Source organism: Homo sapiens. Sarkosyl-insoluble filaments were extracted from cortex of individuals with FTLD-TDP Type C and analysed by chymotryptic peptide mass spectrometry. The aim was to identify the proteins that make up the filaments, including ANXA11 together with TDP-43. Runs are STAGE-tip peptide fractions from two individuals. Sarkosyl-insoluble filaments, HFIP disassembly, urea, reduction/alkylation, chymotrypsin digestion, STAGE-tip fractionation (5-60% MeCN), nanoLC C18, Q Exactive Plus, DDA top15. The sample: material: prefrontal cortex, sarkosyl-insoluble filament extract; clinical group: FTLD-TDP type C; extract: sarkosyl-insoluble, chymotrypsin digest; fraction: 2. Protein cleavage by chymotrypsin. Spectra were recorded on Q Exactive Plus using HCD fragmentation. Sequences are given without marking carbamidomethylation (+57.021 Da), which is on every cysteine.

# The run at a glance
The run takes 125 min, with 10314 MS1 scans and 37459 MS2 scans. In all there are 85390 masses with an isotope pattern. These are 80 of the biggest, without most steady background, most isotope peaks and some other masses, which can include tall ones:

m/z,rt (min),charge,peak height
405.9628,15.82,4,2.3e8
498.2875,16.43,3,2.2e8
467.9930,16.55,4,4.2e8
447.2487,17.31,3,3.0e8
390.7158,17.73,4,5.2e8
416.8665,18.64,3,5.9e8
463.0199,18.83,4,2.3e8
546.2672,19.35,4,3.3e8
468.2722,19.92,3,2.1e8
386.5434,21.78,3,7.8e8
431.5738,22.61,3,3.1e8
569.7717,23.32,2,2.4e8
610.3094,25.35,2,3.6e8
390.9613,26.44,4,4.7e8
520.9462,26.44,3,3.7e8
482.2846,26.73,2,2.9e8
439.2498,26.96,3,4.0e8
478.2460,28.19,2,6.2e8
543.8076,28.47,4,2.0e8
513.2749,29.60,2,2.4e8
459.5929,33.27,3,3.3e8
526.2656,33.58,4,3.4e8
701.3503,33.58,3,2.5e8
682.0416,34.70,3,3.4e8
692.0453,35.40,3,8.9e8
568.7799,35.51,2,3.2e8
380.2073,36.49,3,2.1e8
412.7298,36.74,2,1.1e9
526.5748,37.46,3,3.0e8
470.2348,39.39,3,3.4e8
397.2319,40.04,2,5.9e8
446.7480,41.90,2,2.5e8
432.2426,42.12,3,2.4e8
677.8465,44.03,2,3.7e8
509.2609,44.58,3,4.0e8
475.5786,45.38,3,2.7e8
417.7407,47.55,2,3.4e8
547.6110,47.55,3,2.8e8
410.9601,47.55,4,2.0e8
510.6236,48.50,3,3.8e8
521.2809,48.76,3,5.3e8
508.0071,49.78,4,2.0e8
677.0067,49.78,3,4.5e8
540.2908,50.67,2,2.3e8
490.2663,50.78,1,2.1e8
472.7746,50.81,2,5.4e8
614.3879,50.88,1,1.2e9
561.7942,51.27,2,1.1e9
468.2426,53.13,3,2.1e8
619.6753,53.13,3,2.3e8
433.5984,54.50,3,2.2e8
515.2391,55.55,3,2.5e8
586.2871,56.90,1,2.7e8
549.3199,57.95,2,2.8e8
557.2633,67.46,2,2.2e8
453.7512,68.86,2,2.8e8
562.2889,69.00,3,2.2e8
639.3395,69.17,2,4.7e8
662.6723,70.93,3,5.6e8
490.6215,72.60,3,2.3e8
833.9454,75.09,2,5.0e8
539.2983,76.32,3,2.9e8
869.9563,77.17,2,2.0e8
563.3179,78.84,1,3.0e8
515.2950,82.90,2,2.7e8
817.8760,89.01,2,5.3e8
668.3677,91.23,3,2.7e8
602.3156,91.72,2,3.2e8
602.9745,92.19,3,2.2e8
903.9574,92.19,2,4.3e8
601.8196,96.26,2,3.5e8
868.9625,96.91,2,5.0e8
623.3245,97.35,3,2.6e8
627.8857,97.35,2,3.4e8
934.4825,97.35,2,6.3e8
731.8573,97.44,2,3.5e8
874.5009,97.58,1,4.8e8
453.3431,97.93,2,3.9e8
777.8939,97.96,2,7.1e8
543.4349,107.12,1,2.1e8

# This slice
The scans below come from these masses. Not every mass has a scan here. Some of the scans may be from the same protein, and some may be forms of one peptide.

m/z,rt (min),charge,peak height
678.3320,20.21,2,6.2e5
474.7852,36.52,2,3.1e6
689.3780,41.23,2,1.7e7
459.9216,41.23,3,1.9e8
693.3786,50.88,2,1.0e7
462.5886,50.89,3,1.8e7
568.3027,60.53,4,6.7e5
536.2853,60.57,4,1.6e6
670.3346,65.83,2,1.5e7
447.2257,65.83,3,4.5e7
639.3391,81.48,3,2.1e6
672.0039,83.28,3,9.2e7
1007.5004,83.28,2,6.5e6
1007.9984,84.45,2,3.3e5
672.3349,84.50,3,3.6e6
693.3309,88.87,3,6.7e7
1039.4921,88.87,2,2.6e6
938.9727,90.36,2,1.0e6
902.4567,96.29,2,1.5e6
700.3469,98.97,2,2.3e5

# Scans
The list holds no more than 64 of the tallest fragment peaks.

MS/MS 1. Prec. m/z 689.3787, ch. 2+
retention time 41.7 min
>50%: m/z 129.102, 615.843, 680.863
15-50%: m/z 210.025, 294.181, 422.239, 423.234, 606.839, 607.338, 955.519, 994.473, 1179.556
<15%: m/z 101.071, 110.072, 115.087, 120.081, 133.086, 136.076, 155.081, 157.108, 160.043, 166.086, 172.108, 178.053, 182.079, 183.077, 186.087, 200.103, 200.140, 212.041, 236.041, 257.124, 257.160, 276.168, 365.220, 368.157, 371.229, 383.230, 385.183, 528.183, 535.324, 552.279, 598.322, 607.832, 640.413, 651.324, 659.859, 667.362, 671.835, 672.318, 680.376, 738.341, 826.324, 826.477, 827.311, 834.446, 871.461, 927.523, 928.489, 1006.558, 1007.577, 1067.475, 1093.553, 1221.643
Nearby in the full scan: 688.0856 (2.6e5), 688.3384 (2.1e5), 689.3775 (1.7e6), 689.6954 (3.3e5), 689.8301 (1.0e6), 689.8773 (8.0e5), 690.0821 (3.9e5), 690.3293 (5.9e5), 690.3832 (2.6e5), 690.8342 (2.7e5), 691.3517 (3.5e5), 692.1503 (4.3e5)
Proposed peptide: RKLLEGEETRF - very strong
Assigned peaks: y1 (166.086), y3 (423.234), y4 (552.279), y6 (738.341), y9 (1093.553), y10 (1221.643), b5 (640.413), b7 (826.477), b8 (955.519), b10 2+ (606.839), b10-NH3 2+ (598.322), a8 (927.523), precursor-H2O 2+ (680.376), precursor-NH3 2+ (680.863), immonium F (120.081), b10 2+ isotope (607.338)

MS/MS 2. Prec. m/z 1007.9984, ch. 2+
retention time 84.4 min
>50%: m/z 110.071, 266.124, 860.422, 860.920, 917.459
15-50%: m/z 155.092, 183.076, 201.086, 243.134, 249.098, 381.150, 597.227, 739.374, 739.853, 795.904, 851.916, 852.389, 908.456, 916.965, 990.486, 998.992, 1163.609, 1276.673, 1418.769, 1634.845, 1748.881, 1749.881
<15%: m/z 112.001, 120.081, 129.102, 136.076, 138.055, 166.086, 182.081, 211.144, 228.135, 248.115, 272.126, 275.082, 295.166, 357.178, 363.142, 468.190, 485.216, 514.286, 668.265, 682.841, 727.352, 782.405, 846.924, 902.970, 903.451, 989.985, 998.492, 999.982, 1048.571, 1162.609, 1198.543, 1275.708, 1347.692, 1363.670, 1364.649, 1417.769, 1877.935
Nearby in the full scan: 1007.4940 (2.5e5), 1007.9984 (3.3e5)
Proposed peptide: HQDSEAAIN[+0.9840]RQINLELY - moderate; else HQDSEAAINRQIN[+0.9840]LELY - very weak; else HQDSEAAINRQ[+0.9840]INLELY - very weak
The peaks do not settle the modification site.
Assigned peaks (top candidate): y1 (182.081), y2 (295.166), y8 (1048.571), y9 (1163.609), y12 (1418.769), y14 (1634.845), y15 (1749.881), y16 (1877.935), b2 (266.124), b3 (381.150), b4 (468.190), b5 (597.227), b6 (668.265), b8 (852.389), b12 (1364.649), b12 2+ (682.841), b13 2+ (739.853), b15 2+ (860.920), b16 2+ (917.459), b2-H2O (248.115), b2-NH3 (249.098), b3-H2O (363.142), b15-H2O 2+ (851.916), b16-H2O 2+ (908.456), precursor-H2O 2+ (998.992), int. EA-H2O (183.076), int. EA (201.086), int. IN (228.135), int. LE (243.134), int. EAA (272.126), int. NLE (357.178), immonium H (110.071), immonium Y (136.076)

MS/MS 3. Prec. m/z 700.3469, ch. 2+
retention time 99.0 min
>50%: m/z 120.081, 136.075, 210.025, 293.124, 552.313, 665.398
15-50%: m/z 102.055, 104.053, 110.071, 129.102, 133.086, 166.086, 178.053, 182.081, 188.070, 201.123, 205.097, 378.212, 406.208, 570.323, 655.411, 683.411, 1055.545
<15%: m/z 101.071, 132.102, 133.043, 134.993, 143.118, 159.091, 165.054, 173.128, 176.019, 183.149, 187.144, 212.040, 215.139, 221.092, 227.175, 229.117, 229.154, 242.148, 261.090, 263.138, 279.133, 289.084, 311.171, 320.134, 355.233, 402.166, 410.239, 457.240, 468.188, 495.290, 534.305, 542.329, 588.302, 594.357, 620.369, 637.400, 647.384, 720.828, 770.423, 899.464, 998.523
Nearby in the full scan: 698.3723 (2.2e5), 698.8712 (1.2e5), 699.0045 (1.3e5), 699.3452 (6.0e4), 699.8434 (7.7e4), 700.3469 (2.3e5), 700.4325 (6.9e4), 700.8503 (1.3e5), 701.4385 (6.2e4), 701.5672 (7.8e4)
Proposed peptide: [+42.0106]-MDLVLRVADYY - moderate
Assigned peaks: y1 (182.081), y7 (899.464), y8 (998.523), b2 (289.084), b3 (402.166), b6 (770.423), b9 (1055.545), a2 (261.090), immonium M (104.053), immonium Y (136.075)

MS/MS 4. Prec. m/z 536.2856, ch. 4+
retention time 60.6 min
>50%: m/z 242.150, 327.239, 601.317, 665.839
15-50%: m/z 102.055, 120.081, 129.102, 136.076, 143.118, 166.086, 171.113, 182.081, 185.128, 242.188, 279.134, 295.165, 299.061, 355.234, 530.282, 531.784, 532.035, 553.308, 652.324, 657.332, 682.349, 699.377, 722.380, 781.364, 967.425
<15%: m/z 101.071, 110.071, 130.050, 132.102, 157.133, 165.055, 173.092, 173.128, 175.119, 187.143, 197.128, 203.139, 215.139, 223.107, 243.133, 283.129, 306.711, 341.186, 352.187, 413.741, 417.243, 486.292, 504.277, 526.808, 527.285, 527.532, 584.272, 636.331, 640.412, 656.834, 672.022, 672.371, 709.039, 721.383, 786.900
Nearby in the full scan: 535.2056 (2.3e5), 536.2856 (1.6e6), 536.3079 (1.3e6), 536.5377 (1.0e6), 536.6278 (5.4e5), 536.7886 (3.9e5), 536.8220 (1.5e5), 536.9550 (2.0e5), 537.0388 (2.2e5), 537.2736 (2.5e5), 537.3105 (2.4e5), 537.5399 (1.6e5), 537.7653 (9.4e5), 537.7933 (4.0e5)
Proposed peptide: QARTIEIEGLRGANESLER - strong
Assigned peaks: y1 (175.119), y3 (417.243), y4 (504.277), y11 2+ (601.317), y12 2+ (665.839), y13 2+ (722.380), y14 2+ (786.900), y18 3+ (672.022), b6 (699.377), y12-H2O 2+ (656.834), b5-NH3 (553.308), b6-NH3 (682.349), b6-H2O 2+ (341.186), a1 (101.071), precursor-H2O 4+ (531.784), precursor-NH3 4+ (532.035), immonium E (102.055)

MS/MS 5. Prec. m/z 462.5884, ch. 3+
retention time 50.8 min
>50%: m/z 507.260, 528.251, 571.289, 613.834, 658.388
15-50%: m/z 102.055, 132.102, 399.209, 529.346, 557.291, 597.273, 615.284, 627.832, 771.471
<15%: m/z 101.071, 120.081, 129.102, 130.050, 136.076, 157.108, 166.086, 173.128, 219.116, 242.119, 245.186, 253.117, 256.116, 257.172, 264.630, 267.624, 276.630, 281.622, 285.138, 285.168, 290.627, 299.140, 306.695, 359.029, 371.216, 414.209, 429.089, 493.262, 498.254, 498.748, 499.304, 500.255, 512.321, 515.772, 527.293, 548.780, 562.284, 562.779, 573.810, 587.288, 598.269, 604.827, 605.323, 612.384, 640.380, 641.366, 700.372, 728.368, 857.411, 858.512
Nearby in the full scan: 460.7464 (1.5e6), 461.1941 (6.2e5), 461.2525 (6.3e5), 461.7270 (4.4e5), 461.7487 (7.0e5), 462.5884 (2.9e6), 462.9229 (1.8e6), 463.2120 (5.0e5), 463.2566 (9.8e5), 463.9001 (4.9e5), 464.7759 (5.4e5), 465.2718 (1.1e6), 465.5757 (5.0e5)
Proposed peptide: RGANESLERQIL - very strong
Assigned peaks: y1 (132.102), y2 (245.186), y4 (529.346), y5 (658.388), y6 (771.471), y7 (858.512), b3 (285.168), b4 (399.209), b5 (528.251), b5 2+ (264.630), b6 (615.284), b7 (728.368), b8 (857.411), b9 2+ (507.260), b10 2+ (571.289), b11 2+ (627.832), y4-NH3 (512.321), y5-H2O (640.380), y5-NH3 (641.366), b5-NH3 2+ (256.116), b6-H2O (597.273), b6-H2O 2+ (299.140), b9-H2O 2+ (498.254), b9-NH3 2+ (498.748), b10-H2O 2+ (562.284), b10-NH3 2+ (562.779), a3 (257.172), a4 (371.216), a5 (500.255), a6 (587.288), a7 (700.372), int. ERQ (414.209), int. LERQ (527.293), immonium Q (101.071), immonium E (102.055)

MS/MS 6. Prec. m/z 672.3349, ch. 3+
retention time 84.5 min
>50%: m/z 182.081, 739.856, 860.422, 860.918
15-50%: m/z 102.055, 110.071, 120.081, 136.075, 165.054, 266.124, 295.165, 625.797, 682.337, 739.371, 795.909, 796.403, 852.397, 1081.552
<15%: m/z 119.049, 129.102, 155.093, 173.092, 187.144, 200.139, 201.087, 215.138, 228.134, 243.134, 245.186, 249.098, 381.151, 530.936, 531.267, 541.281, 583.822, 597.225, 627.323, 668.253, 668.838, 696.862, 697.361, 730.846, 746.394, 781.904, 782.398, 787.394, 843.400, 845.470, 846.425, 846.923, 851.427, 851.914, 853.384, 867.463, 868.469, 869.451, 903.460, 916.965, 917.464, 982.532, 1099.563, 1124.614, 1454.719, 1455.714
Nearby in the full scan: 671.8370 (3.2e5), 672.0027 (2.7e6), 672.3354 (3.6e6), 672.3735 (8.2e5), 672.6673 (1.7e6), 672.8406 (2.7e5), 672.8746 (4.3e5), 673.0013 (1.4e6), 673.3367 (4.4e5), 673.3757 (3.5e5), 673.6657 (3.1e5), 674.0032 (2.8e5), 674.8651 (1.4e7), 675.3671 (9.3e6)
Proposed peptide: HQDSEAAINRQINLELY selected as M+1 - moderate; else HQDSEAAINRQIN[+0.9840]LELY - very weak
The extra dalton could be deamidation or an isotope peak.
Assigned peaks (top candidate): y1 (182.081), y2 (295.165), b2 (266.124), b3 (381.151), b5 (597.225), b11 2+ (625.797), b12 2+ (682.337), b14 2+ (795.909), b15 2+ (860.422), b16 2+ (916.965), b2-NH3 (249.098), b13-NH3 2+ (730.846), b14-NH3 2+ (787.394), b15-NH3 2+ (851.914), int. EA-CO (173.092), int. IN-CO (200.139), int. EA (201.087), int. LE-CO (215.138), int. IN (228.134), int. LE (243.134), immonium E (102.055), immonium H (110.071), immonium Y (136.075), b14 2+ isotope (796.403), b15 2+ isotope (860.918), b16 2+ isotope (917.464)

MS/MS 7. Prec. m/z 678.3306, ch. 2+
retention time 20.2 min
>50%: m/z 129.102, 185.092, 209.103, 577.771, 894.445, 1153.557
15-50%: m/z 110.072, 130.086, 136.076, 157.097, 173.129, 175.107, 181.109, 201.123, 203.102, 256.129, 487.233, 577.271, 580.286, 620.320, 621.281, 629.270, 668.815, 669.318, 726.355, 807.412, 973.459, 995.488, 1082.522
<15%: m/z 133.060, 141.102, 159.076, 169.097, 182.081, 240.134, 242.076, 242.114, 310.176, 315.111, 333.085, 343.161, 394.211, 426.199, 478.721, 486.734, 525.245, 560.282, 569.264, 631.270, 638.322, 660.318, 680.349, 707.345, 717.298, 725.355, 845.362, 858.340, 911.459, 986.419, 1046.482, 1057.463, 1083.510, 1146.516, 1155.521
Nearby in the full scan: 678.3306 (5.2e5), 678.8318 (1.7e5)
Proposed peptide: TTASTSQVRQNY - very strong
Assigned peaks: y1 (182.081), y4 (580.286), y6 (807.412), y7 (894.445), y8 (995.488), y9 (1082.522), y10 (1153.557), b2 (203.102), b2-H2O (185.092), b3-H2O (256.129), b4-H2O (343.161), a2 (175.107), precursor-H2O 2+ (669.318), immonium Y (136.076)

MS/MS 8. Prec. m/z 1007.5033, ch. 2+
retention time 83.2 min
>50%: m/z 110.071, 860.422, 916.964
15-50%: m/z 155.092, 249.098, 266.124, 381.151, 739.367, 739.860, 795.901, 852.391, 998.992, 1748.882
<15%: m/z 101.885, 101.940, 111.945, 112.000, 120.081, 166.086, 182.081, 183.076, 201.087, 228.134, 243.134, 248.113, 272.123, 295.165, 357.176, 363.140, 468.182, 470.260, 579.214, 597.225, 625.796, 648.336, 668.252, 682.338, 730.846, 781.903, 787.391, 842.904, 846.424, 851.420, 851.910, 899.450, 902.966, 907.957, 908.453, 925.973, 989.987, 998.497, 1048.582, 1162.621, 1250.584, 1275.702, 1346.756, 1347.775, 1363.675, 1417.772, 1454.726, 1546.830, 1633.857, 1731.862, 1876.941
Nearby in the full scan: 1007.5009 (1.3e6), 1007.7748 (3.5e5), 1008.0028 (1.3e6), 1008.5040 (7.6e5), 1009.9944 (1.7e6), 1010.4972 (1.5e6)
Proposed peptide: HQDSEAAINRQINLELY - very strong
Assigned peaks: y1 (182.081), y2 (295.165), y8 (1048.582), y9 (1162.621), y10 (1275.702), y12 (1417.772), y13 (1546.830), y14 (1633.857), y15 (1748.882), y16 (1876.941), b2 (266.124), b3 (381.151), b4 (468.182), b5 (597.225), b8 (852.391), b11 (1250.584), b11 2+ (625.796), b12 (1363.675), b12 2+ (682.338), b13 2+ (739.367), b14 2+ (795.901), b15 2+ (860.422), b16 2+ (916.964), y15-NH3 (1731.862), b2-H2O (248.113), b2-NH3 (249.098), b3-H2O (363.140), b5-H2O (579.214), b13-NH3 2+ (730.846), b14-NH3 2+ (787.391), b15-H2O 2+ (851.420), b15-NH3 2+ (851.910), b16-H2O 2+ (907.957), b16-NH3 2+ (908.453), precursor-H2O 2+ (998.497), precursor-NH3 2+ (998.992), int. EA-H2O (183.076), int. EA (201.087), int. IN (228.134), int. LE (243.134), int. EAA (272.123), int. NLE (357.176), int. INLE (470.260), immonium H (110.071)

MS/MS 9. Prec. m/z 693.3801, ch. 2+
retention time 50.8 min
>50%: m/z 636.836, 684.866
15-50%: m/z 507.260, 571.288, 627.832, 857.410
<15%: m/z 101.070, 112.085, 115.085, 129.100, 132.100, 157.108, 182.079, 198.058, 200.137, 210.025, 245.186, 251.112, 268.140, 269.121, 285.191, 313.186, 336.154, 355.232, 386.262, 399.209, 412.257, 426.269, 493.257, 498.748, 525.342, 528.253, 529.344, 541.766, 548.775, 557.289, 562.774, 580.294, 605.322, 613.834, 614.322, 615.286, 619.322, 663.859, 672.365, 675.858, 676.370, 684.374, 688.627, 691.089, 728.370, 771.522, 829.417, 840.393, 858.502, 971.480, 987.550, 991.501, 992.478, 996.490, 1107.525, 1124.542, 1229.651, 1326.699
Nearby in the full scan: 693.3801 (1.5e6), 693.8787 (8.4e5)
Same neutral mass as scan 5, in a different charge state and at about the same time. Shared peaks include scan 5's b8, b9 2+, b10 2+, b11 2+, y1, y2, y4 and y7.
Proposed peptide: RGANESLERQIL - very strong
Assigned peaks: y1 (132.100), y2 (245.186), y4 (529.344), y7 (858.502), y8 (987.550), y11 (1229.651), b4 (399.209), b5 (528.253), b6 (615.286), b7 (728.370), b8 (857.410), b9 2+ (507.260), b10 2+ (571.288), b11 2+ (627.832), y3-H2O (355.232), b3-NH3 (268.140), b8-NH3 (840.393), b9-NH3 (996.490), b9-NH3 2+ (498.748), b10-NH3 (1124.542), b10-NH3 2+ (562.774), b11-NH3 2+ (619.322), a8 (829.417), precursor-H2O 2+ (684.374), precursor-NH3 2+ (684.866), immonium Q (101.070), immonium R-NH3 (112.085)

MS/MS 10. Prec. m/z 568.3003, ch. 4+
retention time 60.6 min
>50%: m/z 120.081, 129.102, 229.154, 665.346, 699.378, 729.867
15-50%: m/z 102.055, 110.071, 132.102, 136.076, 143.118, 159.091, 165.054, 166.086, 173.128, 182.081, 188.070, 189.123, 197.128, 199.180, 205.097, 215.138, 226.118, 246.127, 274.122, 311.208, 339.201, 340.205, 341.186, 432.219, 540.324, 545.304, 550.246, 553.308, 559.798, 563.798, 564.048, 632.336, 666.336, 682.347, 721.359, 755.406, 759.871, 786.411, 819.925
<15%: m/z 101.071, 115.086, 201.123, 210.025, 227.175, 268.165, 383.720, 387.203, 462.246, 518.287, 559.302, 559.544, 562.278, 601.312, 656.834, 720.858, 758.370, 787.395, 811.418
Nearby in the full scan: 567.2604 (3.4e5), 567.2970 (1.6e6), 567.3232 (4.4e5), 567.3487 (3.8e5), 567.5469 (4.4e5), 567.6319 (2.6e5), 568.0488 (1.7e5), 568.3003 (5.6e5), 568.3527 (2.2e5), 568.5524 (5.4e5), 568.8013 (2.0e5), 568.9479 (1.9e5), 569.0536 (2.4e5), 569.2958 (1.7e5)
Against scan 4, the neutral mass is about 128.06 Da heavier. Recurring here: that scan's b6. Moved by the same mass, divided by the ion's charge: scan 4's y3 to 545.304 (y4 here), y4 to 632.336 (y5 here), y11 2+ to 665.346 (y12 2+ here), y12 2+ to 729.867 (y13 2+ here), y13 2+ to 786.411 (y14 2+ here).
Proposed peptide: QARTIEIEGLRGANESLERQ - strong
Assigned peaks: y3 (432.219), y4 (545.304), y5 (632.336), y12 2+ (665.346), y13 2+ (729.867), y14 2+ (786.411), b6 (699.378), b14 2+ (755.406), b15 2+ (819.925), y12-NH3 2+ (656.834), y13-H2O 2+ (720.858), y13-NH3 2+ (721.359), b5-NH3 (553.308), b6-NH3 (682.347), b6-H2O 2+ (341.186), b8-H2O 2+ (462.246), b15-NH3 2+ (811.418), a1 (101.071), precursor-H2O 4+ (563.798), precursor-NH3 4+ (564.048), immonium E (102.055)

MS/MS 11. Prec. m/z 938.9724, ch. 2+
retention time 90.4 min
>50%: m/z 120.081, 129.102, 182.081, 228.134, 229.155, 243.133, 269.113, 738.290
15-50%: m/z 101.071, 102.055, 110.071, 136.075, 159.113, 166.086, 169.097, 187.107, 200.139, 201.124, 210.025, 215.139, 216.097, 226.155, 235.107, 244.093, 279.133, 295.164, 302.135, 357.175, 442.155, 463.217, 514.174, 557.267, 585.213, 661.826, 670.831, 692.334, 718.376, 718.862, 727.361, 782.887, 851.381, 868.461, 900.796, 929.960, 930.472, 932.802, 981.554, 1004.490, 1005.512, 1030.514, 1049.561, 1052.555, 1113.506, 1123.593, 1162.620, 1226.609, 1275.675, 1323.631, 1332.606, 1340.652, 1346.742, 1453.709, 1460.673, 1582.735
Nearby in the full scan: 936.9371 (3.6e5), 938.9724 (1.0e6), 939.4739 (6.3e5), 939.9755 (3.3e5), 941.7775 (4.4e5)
Relative to scan 8, the neutral mass is about 137.06 Da lighter. Recurring here: that scan's y1, y2 and y9. Moved by the same mass, divided by the ion's charge: that scan's b3 to 244.093 (b2 here), b11 2+ to 557.267 (b10 2+ here), b12 to 1226.609 (b11 here), b13 2+ to 670.831 (b12 2+ here).
Proposed peptide: QDSEAAINRQINLELY - very strong
Assigned peaks: y1 (182.081), y2 (295.164), y9 (1162.620), y11 (1346.742), b2 (244.093), b10 2+ (557.267), b11 (1226.609), b12 (1340.652), b12 2+ (670.831), b4-H2O (442.155), b5-NH3 (514.174), b6-NH3 (585.213), b12-NH3 (1323.631), b12-H2O 2+ (661.826), b13-NH3 2+ (718.862), b14-H2O 2+ (782.887), a1 (101.071), a2 (216.097), precursor-H2O 2+ (929.960), int. NLE (357.175), immonium E (102.055), immonium Y (136.075)

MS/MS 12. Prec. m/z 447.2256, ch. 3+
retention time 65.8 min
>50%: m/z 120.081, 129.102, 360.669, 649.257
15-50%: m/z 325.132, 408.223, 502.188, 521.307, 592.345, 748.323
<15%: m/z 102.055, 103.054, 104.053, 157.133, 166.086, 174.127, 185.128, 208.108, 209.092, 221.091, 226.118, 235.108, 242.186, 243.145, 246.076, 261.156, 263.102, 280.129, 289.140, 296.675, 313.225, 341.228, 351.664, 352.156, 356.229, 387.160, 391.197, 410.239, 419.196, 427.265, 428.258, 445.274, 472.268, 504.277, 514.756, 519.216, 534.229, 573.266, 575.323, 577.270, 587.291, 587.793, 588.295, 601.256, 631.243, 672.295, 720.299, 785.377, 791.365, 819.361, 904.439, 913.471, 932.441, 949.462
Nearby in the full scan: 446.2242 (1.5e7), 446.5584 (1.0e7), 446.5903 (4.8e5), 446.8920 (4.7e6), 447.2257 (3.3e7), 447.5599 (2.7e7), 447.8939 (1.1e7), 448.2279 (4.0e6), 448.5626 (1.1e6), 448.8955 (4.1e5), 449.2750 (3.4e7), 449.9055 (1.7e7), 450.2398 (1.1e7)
Proposed peptide: FDRDDVALKNF - very strong
Assigned peaks: y1 (166.086), y2 (280.129), y3 (408.223), y4 (521.307), y4 2+ (261.156), y5 (592.345), y5 2+ (296.675), b2 (263.102), b4 (534.229), b5 (649.257), b5 2+ (325.132), b6 (748.323), b7 (819.361), b8 (932.441), b10 2+ (587.793), y3-NH3 (391.197), y4-NH3 (504.277), y5-NH3 (575.323), y8-NH3 (904.439), b5-H2O (631.243), a2 (235.108), a7 (791.365), int. AL-CO (157.133), int. AL (185.128), int. LK (242.186), int. KN (243.145), int. ALK (313.225), int. LKN (356.229), int. DRD (387.160), int. ALKN (427.265), int. DRDD (502.188), immonium F (120.081)

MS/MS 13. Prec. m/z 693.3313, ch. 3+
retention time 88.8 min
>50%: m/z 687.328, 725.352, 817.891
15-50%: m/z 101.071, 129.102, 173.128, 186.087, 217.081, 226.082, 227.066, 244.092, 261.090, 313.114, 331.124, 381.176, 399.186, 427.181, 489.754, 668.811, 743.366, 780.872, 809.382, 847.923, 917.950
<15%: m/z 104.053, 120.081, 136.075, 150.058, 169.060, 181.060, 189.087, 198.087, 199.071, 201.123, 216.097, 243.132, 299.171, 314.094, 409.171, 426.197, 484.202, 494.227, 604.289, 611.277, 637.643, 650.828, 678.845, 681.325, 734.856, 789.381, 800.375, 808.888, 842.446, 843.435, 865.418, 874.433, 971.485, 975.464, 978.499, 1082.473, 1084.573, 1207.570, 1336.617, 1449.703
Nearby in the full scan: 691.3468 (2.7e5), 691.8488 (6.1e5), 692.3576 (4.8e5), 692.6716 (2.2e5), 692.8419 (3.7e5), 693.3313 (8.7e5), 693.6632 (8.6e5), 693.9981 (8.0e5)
Proposed peptide: QDSIGQLENDLRNTKSEM - very strong
Assigned peaks: y1 (150.058), y4 (494.227), y7 (865.418), y8 (978.499), y8 2+ (489.754), y10 (1207.570), y10 2+ (604.289), y11 (1336.617), y11 2+ (668.811), y12 (1449.703), y12 2+ (725.352), y13 2+ (789.381), y14 2+ (817.891), y15 2+ (874.433), y16 2+ (917.950), y17 2+ (975.464), b2 (244.092), b3 (331.124), y2-H2O (261.090), y13-NH3 2+ (780.872), y14-H2O 2+ (808.888), y14-NH3 2+ (809.382), b2-H2O (226.082), b2-NH3 (227.066), b3-H2O (313.114), b3-NH3 (314.094), b4-H2O (426.197), b4-NH3 (427.181), b5-NH3 (484.202), b6-H2O (611.277), b10-H2O (1082.473), b15-H2O 2+ (847.923), a1 (101.071), a2 (216.097), precursor-H2O 3+ (687.328), int. SI-CO (173.128), int. GQ (186.087), int. SE-CO (189.087), int. SE-H2O (199.071), int. SI (201.123), int. SE (217.081), int. LE (243.132), int. IGQ (299.171), immonium M (104.053)

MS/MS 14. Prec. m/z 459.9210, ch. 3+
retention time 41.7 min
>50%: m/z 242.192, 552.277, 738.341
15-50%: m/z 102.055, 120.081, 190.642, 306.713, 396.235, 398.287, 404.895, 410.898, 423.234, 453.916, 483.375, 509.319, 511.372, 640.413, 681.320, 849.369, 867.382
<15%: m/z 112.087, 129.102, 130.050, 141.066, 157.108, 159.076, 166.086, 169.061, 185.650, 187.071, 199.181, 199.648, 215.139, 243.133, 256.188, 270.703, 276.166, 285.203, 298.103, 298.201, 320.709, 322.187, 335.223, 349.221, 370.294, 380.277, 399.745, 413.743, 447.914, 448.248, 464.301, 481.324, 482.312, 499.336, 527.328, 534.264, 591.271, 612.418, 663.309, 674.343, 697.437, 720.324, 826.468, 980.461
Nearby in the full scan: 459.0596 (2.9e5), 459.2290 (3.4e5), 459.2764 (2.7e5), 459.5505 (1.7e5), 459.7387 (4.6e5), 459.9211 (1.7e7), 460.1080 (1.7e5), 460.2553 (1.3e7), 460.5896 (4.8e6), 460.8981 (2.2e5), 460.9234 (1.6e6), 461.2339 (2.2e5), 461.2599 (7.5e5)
The same neutral mass as scan 1, at another charge and at about the same time. Shared peaks include scan 1's b5, b7, y1, y3, y4 and y6.
Proposed peptide: RKLLEGEETRF - very strong
Assigned peaks: y1 (166.086), y2 (322.187), y3 (423.234), y4 (552.277), y5 (681.320), y6 (738.341), y7 (867.382), y8 (980.461), b2 (285.203), b3 (398.287), b3 2+ (199.648), b4 (511.372), b4 2+ (256.188), b5 (640.413), b5 2+ (320.709), b6 (697.437), b6 2+ (349.221), b7 (826.468), b7 2+ (413.743), y4-H2O (534.264), y5-H2O (663.309), y6-H2O (720.324), y7-H2O (849.369), b3-H2O (380.277), b3-H2O 2+ (190.642), a3 (370.294), a4 (483.375), a5 (612.418), precursor-H2O 3+ (453.916), int. EG-CO (159.076), int. EG-H2O (169.061), int. EG (187.071), int. LE-CO (215.139), int. LE (243.133), immonium E (102.055), immonium R-NH3 (112.087), immonium F (120.081)

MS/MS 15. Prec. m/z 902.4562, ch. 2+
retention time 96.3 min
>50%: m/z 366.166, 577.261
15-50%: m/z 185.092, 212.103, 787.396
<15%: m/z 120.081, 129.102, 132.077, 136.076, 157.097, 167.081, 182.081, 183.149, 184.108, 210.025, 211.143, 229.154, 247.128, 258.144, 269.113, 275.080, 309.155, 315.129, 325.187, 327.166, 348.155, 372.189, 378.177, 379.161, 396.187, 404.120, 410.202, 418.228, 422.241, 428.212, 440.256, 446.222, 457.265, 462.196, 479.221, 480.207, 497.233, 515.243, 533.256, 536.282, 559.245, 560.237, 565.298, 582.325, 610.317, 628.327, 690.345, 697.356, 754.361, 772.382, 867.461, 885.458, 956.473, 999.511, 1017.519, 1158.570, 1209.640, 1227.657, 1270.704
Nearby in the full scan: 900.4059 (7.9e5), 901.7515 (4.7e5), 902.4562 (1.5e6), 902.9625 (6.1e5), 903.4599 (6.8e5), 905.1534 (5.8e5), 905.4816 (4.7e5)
Proposed peptide: STSGLSISGLNPLPNPSY - very strong
Assigned peaks: y1 (182.081), y2 (269.113), y3 (366.166), y4 (480.207), y5 (577.261), y6 (690.345), y7 (787.396), y11 (1158.570), b5 (446.222), b6 (533.256), b11 (1017.519), b13 (1227.657), y3-H2O (348.155), y4-H2O (462.196), y5-H2O (559.245), y5-NH3 (560.237), b4-H2O (315.129), b5-H2O (428.212), b6-H2O (515.243), b7-H2O (628.327), b9-H2O (772.382), b10-H2O (885.458), b11-H2O (999.511), b13-H2O (1209.640), a5 (418.228), int. PS-CO (157.097), int. PS-H2O (167.081), int. PL-CO (183.149), int. NP-CO (184.108), int. PS (185.092), int. PL (211.143), int. NP (212.103), int. SGL (258.144), int. PNP (309.155), int. LNP (325.187), int. SGLN (372.189), int. PNPS (396.187), int. NPLP (422.241), immonium Y (136.076)

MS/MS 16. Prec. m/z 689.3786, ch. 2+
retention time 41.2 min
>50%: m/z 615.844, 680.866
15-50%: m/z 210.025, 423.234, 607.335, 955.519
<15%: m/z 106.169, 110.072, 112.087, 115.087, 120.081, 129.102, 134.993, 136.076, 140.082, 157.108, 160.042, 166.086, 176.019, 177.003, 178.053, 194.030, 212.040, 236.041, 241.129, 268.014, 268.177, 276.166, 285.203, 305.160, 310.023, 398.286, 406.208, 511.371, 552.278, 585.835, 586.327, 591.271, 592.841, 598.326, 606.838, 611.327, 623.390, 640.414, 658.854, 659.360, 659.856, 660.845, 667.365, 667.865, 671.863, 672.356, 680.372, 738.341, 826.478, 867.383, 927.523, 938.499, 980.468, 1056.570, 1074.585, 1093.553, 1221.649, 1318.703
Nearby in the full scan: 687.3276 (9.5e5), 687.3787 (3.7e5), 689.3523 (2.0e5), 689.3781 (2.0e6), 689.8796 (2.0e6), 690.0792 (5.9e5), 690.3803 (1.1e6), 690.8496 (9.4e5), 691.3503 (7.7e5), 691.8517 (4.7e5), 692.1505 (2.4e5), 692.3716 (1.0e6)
Same precursor as scan 1. Shared peaks include that scan's b8, b10 2+, y1, y3, y4, y6, y9 and y10.
Proposed peptide: RKLLEGEETRF - very strong
Assigned peaks: y1 (166.086), y3 (423.234), y4 (552.278), y6 (738.341), y7 (867.383), y8 (980.468), y9 (1093.553), y10 (1221.649), y10 2+ (611.327), b2 (285.203), b3 (398.286), b4 (511.371), b5 (640.414), b7 (826.478), b8 (955.519), b9 (1056.570), b10 2+ (606.838), y2-NH3 (305.160), y3-NH3 (406.208), b2-NH3 (268.177), b5-NH3 (623.390), b8-NH3 (938.499), b10-NH3 2+ (598.326), a8 (927.523), precursor-H2O 2+ (680.372), precursor-NH3 2+ (680.866), immonium R-NH3 (112.087), immonium F (120.081), b10 2+ isotope (607.335)

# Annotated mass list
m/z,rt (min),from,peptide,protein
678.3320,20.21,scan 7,TTASTSQVRQNY,FTH1
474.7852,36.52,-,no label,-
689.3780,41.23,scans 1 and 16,RKLLEGEETRF,INA (or a close relative)
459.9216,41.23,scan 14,RKLLEGEETRF,INA (or a close relative)
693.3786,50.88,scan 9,RGANESLERQIL,INA
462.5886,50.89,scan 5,RGANESLERQIL,INA
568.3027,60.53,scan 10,QARTIEIEGLRGANESLERQ,INA
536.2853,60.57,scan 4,QARTIEIEGLRGANESLER,INA
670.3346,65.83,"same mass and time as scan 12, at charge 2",FDRDDVALKNF,FTH1
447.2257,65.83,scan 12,FDRDDVALKNF,FTH1
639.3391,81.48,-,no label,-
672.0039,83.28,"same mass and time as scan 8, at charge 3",HQDSEAAINRQINLELY,FTH1
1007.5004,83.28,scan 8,HQDSEAAINRQINLELY,FTH1
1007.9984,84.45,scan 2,HQDSEAAIN[+0.9840]RQINLELY (site uncertain),FTH1
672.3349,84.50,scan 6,HQDSEAAINRQINLELY selected as M+1 (uncertain),FTH1
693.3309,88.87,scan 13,QDSIGQLENDLRNTKSEM,INA
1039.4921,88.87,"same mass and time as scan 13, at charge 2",QDSIGQLENDLRNTKSEM,INA
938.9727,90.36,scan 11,QDSEAAINRQINLELY,FTH1
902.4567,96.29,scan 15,STSGLSISGLNPLPNPSY,INA
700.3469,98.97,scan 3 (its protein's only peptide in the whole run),[+42.0106]-MDLVLRVADYY (uncertain),"SC5D, if the peptide is right (rests on one peptide)"

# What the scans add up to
- Scans 1, 4, 5, 9, 10, 13, 14, 15 and 16: 6 peptides of Alpha-internexin (INA, Q16352). These scans cover residues 320-341, 355-372 and 397-425 of its 499 residues. 1 of the peptides could also come from a close relative.
- Scans 2, 6, 7, 8, 11 and 12: 4 peptides of Ferritin heavy chain (FTH1, P02794). These scans cover residues 2-30 and 42-52 of its 183 residues.